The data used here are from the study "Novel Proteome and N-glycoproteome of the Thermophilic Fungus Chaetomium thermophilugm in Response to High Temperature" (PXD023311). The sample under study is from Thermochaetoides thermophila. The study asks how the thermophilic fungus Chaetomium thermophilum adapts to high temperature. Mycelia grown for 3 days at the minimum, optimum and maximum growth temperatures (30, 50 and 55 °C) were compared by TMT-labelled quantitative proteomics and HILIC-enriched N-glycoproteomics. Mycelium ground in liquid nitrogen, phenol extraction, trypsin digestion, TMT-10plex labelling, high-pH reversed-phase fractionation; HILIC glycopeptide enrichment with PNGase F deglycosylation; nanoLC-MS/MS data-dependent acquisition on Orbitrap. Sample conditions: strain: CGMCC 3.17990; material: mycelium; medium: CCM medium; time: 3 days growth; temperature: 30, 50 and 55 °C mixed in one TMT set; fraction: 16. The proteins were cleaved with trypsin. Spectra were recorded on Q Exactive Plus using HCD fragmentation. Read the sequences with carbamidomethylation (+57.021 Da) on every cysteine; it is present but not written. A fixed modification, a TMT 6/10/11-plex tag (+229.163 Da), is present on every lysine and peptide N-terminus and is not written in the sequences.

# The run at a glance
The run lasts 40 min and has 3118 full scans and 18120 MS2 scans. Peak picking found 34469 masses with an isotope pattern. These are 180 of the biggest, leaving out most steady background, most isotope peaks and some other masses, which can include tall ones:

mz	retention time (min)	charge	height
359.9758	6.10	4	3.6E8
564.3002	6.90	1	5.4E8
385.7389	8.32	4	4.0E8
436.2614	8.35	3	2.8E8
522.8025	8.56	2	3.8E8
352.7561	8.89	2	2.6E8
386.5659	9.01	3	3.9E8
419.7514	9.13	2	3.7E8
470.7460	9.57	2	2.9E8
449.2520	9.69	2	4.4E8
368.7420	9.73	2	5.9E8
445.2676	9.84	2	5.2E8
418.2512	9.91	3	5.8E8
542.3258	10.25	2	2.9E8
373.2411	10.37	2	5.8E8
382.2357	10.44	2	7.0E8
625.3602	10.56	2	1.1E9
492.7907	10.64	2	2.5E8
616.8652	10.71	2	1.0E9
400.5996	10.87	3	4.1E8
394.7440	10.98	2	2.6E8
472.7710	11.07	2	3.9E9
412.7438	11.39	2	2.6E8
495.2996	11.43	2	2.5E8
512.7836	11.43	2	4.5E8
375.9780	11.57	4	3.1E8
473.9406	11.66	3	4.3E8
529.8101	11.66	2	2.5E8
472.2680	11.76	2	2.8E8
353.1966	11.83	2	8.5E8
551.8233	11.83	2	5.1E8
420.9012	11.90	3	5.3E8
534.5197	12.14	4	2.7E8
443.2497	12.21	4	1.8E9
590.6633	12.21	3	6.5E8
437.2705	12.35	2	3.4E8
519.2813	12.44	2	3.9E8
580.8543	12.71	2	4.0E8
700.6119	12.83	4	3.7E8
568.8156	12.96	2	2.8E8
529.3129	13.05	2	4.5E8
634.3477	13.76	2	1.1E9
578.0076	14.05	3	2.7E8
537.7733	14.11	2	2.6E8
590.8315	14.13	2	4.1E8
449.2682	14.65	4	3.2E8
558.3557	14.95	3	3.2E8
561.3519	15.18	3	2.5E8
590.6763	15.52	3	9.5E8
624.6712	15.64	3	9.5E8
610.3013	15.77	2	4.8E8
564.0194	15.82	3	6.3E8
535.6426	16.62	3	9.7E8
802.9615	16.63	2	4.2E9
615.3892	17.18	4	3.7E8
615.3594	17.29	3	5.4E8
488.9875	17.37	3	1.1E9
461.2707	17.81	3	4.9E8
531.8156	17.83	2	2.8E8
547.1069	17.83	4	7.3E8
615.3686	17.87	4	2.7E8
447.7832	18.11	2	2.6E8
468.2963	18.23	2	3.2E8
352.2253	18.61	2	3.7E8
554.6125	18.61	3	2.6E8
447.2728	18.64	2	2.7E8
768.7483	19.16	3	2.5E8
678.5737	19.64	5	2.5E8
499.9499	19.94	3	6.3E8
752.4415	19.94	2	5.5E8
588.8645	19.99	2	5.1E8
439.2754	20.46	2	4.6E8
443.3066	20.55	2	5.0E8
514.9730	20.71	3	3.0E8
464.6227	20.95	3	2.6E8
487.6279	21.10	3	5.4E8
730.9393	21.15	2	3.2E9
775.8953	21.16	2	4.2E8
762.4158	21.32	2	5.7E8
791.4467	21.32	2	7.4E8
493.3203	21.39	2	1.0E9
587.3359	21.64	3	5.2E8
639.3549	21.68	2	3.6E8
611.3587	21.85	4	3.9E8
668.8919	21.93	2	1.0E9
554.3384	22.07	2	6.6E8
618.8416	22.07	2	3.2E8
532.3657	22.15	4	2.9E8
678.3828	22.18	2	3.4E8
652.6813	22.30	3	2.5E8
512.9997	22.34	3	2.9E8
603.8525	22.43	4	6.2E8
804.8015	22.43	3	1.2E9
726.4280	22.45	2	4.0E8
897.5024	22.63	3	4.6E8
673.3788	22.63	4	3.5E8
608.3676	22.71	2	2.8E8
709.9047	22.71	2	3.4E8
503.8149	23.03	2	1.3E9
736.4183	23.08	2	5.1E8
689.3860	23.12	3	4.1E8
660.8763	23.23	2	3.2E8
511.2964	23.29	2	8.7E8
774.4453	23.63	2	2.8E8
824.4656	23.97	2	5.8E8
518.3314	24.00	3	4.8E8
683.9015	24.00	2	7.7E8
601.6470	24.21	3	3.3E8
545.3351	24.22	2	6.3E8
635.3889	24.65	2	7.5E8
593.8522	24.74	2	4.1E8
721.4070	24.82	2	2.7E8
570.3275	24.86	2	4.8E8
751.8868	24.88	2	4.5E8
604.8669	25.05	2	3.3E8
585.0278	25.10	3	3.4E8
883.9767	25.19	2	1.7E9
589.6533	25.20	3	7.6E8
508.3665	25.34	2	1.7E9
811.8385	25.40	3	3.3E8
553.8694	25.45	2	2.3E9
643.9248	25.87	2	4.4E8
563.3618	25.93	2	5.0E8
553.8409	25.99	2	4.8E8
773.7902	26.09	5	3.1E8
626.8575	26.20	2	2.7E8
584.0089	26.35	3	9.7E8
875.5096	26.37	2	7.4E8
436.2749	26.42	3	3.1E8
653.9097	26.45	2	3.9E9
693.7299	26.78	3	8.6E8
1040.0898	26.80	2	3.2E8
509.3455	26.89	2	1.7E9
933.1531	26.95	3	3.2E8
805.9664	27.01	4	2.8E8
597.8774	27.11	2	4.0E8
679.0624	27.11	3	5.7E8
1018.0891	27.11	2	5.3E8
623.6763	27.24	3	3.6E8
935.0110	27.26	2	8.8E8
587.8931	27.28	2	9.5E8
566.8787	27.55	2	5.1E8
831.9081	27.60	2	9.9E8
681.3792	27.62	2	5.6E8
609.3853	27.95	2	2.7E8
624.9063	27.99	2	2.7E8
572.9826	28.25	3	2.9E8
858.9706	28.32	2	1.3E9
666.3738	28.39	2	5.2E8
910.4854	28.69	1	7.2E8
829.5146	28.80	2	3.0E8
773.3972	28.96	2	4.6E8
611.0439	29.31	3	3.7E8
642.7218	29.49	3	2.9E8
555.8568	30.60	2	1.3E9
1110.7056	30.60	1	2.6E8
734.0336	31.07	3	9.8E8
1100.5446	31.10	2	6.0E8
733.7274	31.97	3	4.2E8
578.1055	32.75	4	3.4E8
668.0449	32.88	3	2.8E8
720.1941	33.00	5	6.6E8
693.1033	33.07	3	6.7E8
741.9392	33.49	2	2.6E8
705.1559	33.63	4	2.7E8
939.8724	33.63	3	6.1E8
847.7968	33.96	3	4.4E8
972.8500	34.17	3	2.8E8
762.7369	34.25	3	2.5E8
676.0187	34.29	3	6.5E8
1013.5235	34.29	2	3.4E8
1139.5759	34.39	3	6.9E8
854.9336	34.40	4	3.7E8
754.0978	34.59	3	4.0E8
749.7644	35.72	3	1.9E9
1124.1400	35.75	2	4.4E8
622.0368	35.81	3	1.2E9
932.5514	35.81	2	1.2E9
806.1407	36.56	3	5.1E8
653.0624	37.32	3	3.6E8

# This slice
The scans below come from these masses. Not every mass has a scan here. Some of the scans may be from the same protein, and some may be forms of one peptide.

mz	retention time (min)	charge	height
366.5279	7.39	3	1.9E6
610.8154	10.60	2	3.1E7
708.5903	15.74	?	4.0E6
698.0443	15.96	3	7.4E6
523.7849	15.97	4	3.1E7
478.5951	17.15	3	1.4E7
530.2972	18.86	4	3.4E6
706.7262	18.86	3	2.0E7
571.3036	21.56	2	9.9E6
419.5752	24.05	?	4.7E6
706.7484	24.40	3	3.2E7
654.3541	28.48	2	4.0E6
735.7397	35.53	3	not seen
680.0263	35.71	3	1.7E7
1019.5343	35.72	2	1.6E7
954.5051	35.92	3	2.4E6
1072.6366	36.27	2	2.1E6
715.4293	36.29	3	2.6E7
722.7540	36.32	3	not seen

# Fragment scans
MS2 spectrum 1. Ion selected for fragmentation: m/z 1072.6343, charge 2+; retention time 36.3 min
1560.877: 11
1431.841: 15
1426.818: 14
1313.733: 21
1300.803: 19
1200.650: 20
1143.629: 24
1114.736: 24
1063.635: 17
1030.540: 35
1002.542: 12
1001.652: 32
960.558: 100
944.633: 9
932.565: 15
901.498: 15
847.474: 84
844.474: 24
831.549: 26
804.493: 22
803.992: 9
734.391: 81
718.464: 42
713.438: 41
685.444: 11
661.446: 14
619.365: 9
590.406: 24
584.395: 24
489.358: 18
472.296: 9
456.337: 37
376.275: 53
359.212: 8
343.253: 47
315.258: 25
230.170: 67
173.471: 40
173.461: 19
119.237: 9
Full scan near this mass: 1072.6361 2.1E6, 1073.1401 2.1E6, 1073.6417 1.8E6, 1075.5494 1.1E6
Shortlist:
  ILQEMGELGLLGATIK, high
Protein: glutaryl-CoA dehydrogenase (ETF) (CTHT_0016680, G0S2B8, Chaetomium thermophilum)
Ions assigned:
cleaved tag	230.170
a_1	315.258
b_1	343.253
y_1	376.275
b_2	456.337
y_2	489.358
b_3	584.395
y_3	590.406
y_4	661.446
a_4	685.444
b_4	713.438
y_5	718.464
y_6	831.549
b_5	844.474
b_6	901.498
y_7	944.633
y_8	1001.652
a_7	1002.542
b_7	1030.540
precursor-H2O++	1063.635
y_9	1114.736
b_8	1143.629
b_9	1200.650
y_11	1300.803
b_10	1313.733
b_11	1426.818
y_12	1431.841
y_13	1560.877

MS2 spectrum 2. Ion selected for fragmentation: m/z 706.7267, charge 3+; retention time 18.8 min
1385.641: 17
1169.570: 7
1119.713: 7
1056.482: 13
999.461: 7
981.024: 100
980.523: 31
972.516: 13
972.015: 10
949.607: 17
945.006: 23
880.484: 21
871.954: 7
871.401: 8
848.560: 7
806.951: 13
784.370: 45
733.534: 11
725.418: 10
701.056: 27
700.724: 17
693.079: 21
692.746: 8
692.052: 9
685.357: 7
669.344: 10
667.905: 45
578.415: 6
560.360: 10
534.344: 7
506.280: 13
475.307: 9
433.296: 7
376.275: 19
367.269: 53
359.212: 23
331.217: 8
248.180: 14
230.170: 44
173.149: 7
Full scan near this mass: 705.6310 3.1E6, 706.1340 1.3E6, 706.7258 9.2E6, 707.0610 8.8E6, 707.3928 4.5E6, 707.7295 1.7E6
Shortlist:
  EFYDSQGITDKK, very high
Protein: nicotinate phosphoribosyltransferase (CTHT_0058370, G0SCT6, Chaetomium thermophilum)
Ions assigned:
cleaved tag	230.170
a_1	331.217
b_1	359.212
y_2++	367.269
y_1	376.275
y_4++	475.307
b_2	506.280
y_6++	560.360
y_8++	667.905
b_3	669.344
precursor-H2O+++	700.724
precursor-NH3+++	701.056
y_9++	725.418
y_2	733.534
b_4	784.370
y_10++	806.951
y_3	848.560
b_5	871.401
b_11++	871.954
y_11++	880.484
y_4	949.607
b_6	999.461
b_7	1056.482
y_6	1119.713
b_8	1169.570
b_10	1385.641

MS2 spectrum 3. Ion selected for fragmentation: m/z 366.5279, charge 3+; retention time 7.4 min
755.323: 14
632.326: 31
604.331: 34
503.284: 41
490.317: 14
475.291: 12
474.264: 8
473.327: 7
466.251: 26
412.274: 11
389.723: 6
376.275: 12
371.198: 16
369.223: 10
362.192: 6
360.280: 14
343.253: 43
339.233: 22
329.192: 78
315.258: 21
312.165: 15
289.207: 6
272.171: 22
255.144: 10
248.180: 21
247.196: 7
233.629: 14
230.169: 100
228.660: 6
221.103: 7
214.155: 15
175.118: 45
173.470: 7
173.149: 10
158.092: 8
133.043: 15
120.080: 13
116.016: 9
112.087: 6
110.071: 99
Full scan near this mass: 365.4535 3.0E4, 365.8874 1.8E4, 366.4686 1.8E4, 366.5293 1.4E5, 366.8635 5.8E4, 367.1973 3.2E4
Shortlist:
  ICEHGPR, very high
Protein: Protein kinase domain-containing protein (CTHT_0068340, G0SH16, Chaetomium thermophilum)
Ions assigned:
H immonium	110.071
R-NH3 immonium	112.087
C(cam) immonium	133.043
y_1-NH3	158.092
y_1	175.118
cleaved tag	230.169
y_4++	233.629
y_2-NH3	255.144
y_2	272.171
y_3-NH3	312.165
a_1	315.258
y_3	329.192
b_1	343.253
y_4	466.251
a_2	475.291
b_2	503.284
a_3	604.331
b_3	632.326
y_6	755.323

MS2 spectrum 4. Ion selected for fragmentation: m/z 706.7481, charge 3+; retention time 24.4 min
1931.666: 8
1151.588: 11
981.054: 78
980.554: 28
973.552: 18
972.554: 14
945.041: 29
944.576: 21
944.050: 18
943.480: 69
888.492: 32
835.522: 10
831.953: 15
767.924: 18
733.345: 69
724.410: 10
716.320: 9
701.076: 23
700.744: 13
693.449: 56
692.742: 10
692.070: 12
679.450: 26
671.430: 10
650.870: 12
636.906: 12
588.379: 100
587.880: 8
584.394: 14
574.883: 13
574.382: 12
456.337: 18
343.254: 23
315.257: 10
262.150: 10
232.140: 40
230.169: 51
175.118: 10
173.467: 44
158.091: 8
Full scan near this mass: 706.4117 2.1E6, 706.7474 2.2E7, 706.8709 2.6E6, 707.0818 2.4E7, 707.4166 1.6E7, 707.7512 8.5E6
Shortlist:
  LLQSFKPIPTSSEGR, very high
Protein: Uncharacterized protein (CTHT_0073170, G0SHS2, Chaetomium thermophilum)
Ions assigned:
y_1-NH3	158.091
y_1	175.118
cleaved tag	230.169
y_2	232.140
a_1	315.257
b_1	343.254
b_2	456.337
b_3	584.394
b_6++	588.379
b_7++	636.906
y_10++	650.870
b_4	671.430
b_8++	693.449
precursor-H2O+++	700.744
precursor-NH3+++	701.076
y_7-NH3	716.320
y_11++	724.410
y_7	733.345
y_12++	767.924
y_13++	831.953
y_14++	888.492
y_9	943.480
b_13++	944.050
b_14++	972.554

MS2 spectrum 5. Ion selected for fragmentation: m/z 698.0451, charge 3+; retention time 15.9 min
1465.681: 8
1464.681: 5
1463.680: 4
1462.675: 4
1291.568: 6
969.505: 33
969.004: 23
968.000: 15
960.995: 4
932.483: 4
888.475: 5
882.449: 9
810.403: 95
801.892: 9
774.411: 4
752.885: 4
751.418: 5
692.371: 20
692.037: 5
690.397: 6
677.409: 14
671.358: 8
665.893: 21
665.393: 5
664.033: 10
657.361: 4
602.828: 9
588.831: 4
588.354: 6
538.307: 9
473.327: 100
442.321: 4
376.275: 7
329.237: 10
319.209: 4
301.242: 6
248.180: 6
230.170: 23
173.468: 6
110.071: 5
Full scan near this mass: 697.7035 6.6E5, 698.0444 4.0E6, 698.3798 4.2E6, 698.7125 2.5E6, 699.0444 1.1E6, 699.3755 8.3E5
Shortlist:
  VLQAYRDEHYDPK, very high
Protein: glutaryl-CoA dehydrogenase (ETF) (CTHT_0016680, G0S2B8, Chaetomium thermophilum)
Ions assigned:
H immonium	110.071
cleaved tag	230.170
a_1	301.242
b_1	329.237
y_1	376.275
b_2	442.321
y_2	473.327
b_7++	538.307
y_3	588.354
b_8++	602.828
b_9++	671.358
precursor-H2O+++	692.037
precursor-NH3+++	692.371
y_4	751.418
b_10++	752.885
b_11-NH3++	801.892
b_11++	810.403
y_12++	882.449
y_5	888.475

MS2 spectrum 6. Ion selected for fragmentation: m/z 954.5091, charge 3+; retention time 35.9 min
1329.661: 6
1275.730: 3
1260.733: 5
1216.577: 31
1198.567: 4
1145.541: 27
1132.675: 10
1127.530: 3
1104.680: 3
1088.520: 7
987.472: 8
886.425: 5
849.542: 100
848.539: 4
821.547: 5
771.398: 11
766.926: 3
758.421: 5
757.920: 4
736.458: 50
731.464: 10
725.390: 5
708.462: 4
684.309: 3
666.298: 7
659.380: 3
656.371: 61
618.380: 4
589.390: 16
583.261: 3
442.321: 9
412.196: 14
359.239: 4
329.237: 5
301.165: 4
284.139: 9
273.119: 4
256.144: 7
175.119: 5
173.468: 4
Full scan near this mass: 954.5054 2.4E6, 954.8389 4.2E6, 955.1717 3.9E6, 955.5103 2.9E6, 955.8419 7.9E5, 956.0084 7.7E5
Shortlist:
  VIFFLPWQGNTIAGTTDDPAELAR, high
Protein: glycerol-3-phosphate dehydrogenase (CTHT_0001210, G0RZ04, Chaetomium thermophilum)
Ions assigned:
y_1	175.119
internal PW-CO	256.144
internal GNT	273.119
internal PW	284.139
b_1	329.237
y_3	359.239
internal PWQ	412.196
b_2	442.321
internal PWQGN	583.261
b_3	589.390
y_6	656.371
internal PWQGNT	684.309
a_4	708.462
b_4	736.458
y_7	771.398
a_5	821.547
b_5	849.542
y_8	886.425
y_9	987.472
y_10	1088.520
a_7	1104.680
y_11-H2O	1127.530
b_7	1132.675
y_11	1145.541
y_12-H2O	1198.567
y_12	1216.577
b_8	1260.733
y_13	1329.661

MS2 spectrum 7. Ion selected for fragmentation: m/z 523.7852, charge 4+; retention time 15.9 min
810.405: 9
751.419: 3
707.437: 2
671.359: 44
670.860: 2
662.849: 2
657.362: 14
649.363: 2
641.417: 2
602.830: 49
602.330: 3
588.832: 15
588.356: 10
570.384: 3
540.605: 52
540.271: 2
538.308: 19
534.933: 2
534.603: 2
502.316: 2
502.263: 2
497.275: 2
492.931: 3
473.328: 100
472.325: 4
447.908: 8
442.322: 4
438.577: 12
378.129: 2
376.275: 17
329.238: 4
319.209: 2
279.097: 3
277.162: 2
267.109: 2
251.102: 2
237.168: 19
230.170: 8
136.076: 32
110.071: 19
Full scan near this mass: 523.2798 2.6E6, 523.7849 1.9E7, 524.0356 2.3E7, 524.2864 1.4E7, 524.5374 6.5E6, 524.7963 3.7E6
The same neutral mass as scan 5, at another charge and at about the same time. Shared peaks include that scan's b_7++, b_8++, b_9++, b_11++, y_1, y_2, y_3 and y_4.
Shortlist:
  VLQAYRDEHYDPK, very high
Protein: glutaryl-CoA dehydrogenase (ETF) (CTHT_0016680, G0S2B8, Chaetomium thermophilum)
Ions assigned:
H immonium	110.071
Y immonium	136.076
cleaved tag	230.170
y_2++	237.168
internal YD-CO	251.102
internal EH	267.109
internal YD	279.097
b_1	329.238
y_1	376.275
b_2	442.322
b_9+++	447.908
y_2	473.328
b_10+++	502.263
b_7++	538.308
b_11+++	540.605
b_3	570.384
y_3	588.356
b_8++	602.830
b_4	641.417
b_9-NH3++	662.849
b_9++	671.359
y_4	751.419
b_11++	810.405

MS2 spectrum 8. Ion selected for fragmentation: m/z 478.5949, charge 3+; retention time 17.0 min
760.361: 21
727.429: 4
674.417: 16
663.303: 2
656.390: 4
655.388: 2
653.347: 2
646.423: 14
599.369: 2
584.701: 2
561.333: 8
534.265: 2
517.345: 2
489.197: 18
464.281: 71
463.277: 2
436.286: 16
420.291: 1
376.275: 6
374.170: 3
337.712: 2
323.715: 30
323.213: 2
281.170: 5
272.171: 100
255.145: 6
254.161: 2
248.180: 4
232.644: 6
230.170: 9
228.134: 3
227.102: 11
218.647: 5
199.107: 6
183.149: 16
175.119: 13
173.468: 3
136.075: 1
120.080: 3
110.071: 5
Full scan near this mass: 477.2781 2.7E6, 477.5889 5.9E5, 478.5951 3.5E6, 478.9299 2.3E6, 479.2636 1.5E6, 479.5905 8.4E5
Shortlist:
  PHPIPEFDPR, very high
Protein: Uncharacterized protein (CTHT_0006400, G0RYE4, Chaetomium thermophilum)
Ions assigned:
H immonium	110.071
F immonium	120.080
y_1	175.119
internal PE-CO	199.107
internal PE	227.102
cleaved tag	230.170
b_2++	232.644
y_2-H2O	254.161
y_2-NH3	255.145
y_2	272.171
b_3++	281.170
b_4++	337.712
internal PEF	374.170
a_2	436.286
b_2	464.281
internal PEFD	489.197
y_4	534.265
b_3	561.333
a_4	646.423
y_5	663.303
b_4	674.417
y_6	760.361

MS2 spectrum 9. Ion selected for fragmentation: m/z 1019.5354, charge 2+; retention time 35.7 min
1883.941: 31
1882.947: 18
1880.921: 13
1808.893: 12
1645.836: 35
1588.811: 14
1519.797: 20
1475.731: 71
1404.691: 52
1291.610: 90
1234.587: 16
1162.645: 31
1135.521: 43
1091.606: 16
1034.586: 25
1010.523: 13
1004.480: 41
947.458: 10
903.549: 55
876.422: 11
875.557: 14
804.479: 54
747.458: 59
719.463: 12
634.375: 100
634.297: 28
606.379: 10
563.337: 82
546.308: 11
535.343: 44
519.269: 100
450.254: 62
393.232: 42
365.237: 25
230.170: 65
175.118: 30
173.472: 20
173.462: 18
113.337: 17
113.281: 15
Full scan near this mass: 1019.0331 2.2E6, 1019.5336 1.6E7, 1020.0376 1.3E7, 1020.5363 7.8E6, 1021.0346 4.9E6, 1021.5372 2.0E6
Shortlist:
  YGIALGVMGALEDCIAR, very high
Protein: glutaryl-CoA dehydrogenase (ETF) (CTHT_0016680, G0S2B8, Chaetomium thermophilum)
Ions assigned:
y_1	175.118
cleaved tag	230.170
a_1	365.237
b_1	393.232
b_2	450.254
y_4	519.269
a_3	535.343
b_3	563.337
a_4	606.379
y_5	634.297
b_4	634.375
a_5	719.463
b_5	747.458
b_6	804.479
a_7	875.557
y_7	876.422
b_7	903.549
y_8	947.458
y_9	1004.480
precursor-H2O++	1010.523
b_8	1034.586
b_9	1091.606
y_10	1135.521
b_10	1162.645
y_11	1234.587
y_12	1291.610
y_13	1404.691
y_14	1475.731
b_13	1519.797
y_15	1588.811
y_16	1645.836

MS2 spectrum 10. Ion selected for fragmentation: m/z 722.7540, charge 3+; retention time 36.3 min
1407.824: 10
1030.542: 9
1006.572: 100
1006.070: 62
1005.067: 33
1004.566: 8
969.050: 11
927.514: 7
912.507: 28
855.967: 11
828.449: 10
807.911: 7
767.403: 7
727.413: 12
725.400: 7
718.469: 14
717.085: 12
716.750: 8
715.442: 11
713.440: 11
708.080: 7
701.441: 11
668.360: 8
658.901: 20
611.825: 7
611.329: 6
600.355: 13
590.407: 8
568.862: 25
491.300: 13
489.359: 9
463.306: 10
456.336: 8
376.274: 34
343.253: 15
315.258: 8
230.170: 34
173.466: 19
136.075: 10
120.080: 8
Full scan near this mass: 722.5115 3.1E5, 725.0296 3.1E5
Shortlist: not identified

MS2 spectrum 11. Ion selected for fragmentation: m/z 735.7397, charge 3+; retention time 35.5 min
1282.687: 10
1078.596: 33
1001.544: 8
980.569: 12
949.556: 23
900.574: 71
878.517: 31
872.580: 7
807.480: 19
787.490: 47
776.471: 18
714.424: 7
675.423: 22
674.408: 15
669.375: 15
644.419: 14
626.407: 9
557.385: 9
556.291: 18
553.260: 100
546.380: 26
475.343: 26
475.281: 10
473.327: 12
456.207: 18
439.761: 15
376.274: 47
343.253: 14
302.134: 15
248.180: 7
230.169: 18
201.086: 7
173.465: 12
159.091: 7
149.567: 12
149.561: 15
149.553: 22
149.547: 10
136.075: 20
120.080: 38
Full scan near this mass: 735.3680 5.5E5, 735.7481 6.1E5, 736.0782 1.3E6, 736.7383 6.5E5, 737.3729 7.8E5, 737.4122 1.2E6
Shortlist:
  LADATTDAAYGVLAAIQVGR, low
Protein: glutaryl-CoA dehydrogenase (ETF) (CTHT_0016680, G0S2B8, Chaetomium thermophilum), if the peptide is right
Ions assigned:
Y immonium	136.075
cleaved tag	230.169
b_1	343.253
y_7	714.424

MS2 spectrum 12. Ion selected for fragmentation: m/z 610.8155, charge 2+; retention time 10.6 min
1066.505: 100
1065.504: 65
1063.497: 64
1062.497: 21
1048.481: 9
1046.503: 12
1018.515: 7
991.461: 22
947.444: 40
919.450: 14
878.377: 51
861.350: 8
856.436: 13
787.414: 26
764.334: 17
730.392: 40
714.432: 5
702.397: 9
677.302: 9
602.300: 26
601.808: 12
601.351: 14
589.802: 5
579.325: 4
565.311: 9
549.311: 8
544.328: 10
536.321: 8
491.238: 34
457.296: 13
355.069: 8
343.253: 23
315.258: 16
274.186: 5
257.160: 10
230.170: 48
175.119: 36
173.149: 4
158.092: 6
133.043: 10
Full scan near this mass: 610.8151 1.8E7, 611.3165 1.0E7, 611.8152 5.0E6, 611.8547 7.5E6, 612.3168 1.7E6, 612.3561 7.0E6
Shortlist:
  LNSGEGCVR, very high
Protein: Putative splicing factor (CTHT_0056140, G0SC69, Chaetomium thermophilum)
Ions assigned:
C(cam) immonium	133.043
y_1-NH3	158.092
y_1	175.119
cleaved tag	230.170
y_2-NH3	257.160
y_2	274.186
a_1	315.258
b_1	343.253
b_2	457.296
y_4	491.238
b_3	544.328
b_4	601.351
precursor-H2O++	601.808
precursor-NH3++	602.300
y_6	677.302
a_5	702.397
b_5	730.392
y_7	764.334
b_6	787.414
y_8-NH3	861.350
y_8	878.377
a_7	919.450
b_7	947.444
a_8	1018.515
b_8	1046.503

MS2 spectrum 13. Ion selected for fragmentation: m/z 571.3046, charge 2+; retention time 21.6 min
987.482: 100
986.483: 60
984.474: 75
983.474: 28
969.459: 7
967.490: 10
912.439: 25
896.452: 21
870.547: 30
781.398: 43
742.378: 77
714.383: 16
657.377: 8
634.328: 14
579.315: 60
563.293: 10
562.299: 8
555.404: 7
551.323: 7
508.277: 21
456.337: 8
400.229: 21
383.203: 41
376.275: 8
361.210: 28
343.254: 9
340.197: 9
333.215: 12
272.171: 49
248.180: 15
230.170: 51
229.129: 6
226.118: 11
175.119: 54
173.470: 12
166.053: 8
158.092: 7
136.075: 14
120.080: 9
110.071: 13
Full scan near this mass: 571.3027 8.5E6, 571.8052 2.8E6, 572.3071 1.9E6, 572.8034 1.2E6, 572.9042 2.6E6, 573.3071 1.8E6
Shortlist:
  MFAYPGAR, very high
Protein: Uncharacterized protein (CTHT_0006400, G0RYE4, Chaetomium thermophilum)
Ions assigned:
F immonium	120.080
Y immonium	136.075
y_1-NH3	158.092
y_1	175.119
internal PGA	226.118
y_2-NH3	229.129
cleaved tag	230.170
a_1	333.215
b_1	361.210
y_4-NH3	383.203
y_4	400.229
b_2	508.277
a_3	551.323
precursor-H2O++	562.299
y_5	563.293
b_3	579.315
y_6	634.328
a_4	714.383
b_4	742.378
y_7	781.398
b_6	896.452
b_7	967.490

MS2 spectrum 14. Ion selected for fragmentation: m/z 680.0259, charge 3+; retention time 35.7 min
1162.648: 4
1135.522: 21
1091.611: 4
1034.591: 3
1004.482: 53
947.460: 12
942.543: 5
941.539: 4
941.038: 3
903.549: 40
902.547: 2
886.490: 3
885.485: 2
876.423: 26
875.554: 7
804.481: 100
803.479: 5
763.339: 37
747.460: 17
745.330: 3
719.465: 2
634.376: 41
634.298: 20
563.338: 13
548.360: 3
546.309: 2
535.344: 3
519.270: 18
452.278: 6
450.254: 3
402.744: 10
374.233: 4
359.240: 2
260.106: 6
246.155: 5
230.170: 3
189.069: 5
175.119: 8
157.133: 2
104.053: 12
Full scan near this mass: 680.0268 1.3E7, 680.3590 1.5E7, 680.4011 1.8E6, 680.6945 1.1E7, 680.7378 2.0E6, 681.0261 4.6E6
The same neutral mass as scan 9, at another charge and at about the same time. The peaks in common include scan 9's b_10, y_1, y_4, y_5, y_7, y_8, y_9 and y_10.
Shortlist:
  YGIALGVMGALEDCIAR, very high
Protein: glutaryl-CoA dehydrogenase (ETF) (CTHT_0016680, G0S2B8, Chaetomium thermophilum)
Ions assigned:
M immonium	104.053
y_1	175.119
internal MG	189.069
cleaved tag	230.170
y_2	246.155
internal MGA	260.106
y_3	359.240
b_2	450.254
y_4	519.270
a_3	535.344
b_3	563.338
y_5	634.298
b_4	634.376
a_5	719.465
y_6-H2O	745.330
b_5	747.460
y_6	763.339
b_6	804.481
a_7	875.554
y_7	876.423
b_7	903.549
y_8	947.460
y_9	1004.482
b_8	1034.591
b_9	1091.611
y_10	1135.522
b_10	1162.648

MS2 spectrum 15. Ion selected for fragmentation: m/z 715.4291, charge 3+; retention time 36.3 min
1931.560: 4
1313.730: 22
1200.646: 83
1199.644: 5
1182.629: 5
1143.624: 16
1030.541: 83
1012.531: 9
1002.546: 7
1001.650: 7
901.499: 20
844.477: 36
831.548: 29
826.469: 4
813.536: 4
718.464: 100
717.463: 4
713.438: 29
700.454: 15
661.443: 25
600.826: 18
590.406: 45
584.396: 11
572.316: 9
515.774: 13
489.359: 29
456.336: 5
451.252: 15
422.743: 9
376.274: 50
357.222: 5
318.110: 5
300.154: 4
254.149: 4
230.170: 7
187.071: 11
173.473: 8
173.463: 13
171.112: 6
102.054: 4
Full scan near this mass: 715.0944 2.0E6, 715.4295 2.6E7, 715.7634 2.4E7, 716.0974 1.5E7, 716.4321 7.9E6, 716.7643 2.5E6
Same neutral mass as scan 1, at another charge and at about the same time. The peaks in common include scan 1's b_10, y_1, y_2, y_3, y_4, y_5, y_6 and y_8.
Shortlist:
  ILQEMGELGLLGATIK, very high
Protein: glutaryl-CoA dehydrogenase (ETF) (CTHT_0016680, G0S2B8, Chaetomium thermophilum)
Ions assigned:
E immonium	102.054
internal LG	171.112
internal GE	187.071
cleaved tag	230.170
internal GEL	300.154
internal EMG	318.110
y_1	376.274
b_2	456.336
y_2	489.359
b_3	584.396
y_3	590.406
y_4	661.443
y_5-H2O	700.454
b_4	713.438
y_5	718.464
y_6-H2O	813.536
b_5-H2O	826.469
y_6	831.548
b_5	844.477
b_6	901.499
y_8	1001.650
a_7	1002.546
b_7-H2O	1012.531
b_7	1030.541
b_8	1143.624
b_9-H2O	1182.629
b_9	1200.646
b_10	1313.730

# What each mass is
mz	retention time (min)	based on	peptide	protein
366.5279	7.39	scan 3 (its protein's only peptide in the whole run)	ICEHGPR	Protein kinase domain-containing protein (G0SH16) (rests on one peptide)
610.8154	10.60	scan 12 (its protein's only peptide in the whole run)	LNSGEGCVR	Putative splicing factor (G0SC69) (rests on one peptide)
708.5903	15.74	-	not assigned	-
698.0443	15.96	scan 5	VLQAYRDEHYDPK	glutaryl-CoA dehydrogenase (ETF) (G0S2B8)
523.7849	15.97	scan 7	VLQAYRDEHYDPK	glutaryl-CoA dehydrogenase (ETF) (G0S2B8)
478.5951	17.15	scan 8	PHPIPEFDPR	Uncharacterized protein (G0RYE4)
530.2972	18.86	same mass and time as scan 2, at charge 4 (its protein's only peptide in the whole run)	EFYDSQGITDKK	nicotinate phosphoribosyltransferase (G0SCT6) (rests on one peptide)
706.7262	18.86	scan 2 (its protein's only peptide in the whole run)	EFYDSQGITDKK	nicotinate phosphoribosyltransferase (G0SCT6) (rests on one peptide)
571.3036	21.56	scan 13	MFAYPGAR	Uncharacterized protein (G0RYE4)
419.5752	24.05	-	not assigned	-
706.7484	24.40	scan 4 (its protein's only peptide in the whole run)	LLQSFKPIPTSSEGR	Uncharacterized protein (G0SHS2) (rests on one peptide)
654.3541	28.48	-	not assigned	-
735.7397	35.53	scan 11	LADATTDAAYGVLAAIQVGR (uncertain)	glutaryl-CoA dehydrogenase (ETF) (G0S2B8), if the peptide is right
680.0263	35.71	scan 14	YGIALGVMGALEDCIAR	glutaryl-CoA dehydrogenase (ETF) (G0S2B8)
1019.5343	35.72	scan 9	YGIALGVMGALEDCIAR	glutaryl-CoA dehydrogenase (ETF) (G0S2B8)
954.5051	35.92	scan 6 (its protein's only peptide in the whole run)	VIFFLPWQGNTIAGTTDDPAELAR	glycerol-3-phosphate dehydrogenase (G0RZ04) (rests on one peptide)
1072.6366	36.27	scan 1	ILQEMGELGLLGATIK	glutaryl-CoA dehydrogenase (ETF) (G0S2B8)
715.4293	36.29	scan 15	ILQEMGELGLLGATIK	glutaryl-CoA dehydrogenase (ETF) (G0S2B8)
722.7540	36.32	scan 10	not assigned	-

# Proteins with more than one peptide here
- Scans 1, 5, 7, 9, 14 and 15: 3 peptides of glutaryl-CoA dehydrogenase (ETF) (CTHT_0016680, G0S2B8, Chaetomium thermophilum). These scans cover residues 70-98 and 287-303 of its 428 residues. Scan 11 may belong here too.
- Scans 8 and 13: 2 peptides of Uncharacterized protein (CTHT_0006400, G0RYE4, Chaetomium thermophilum). These scans cover residues 62-69 and 98-107 of its 424 residues.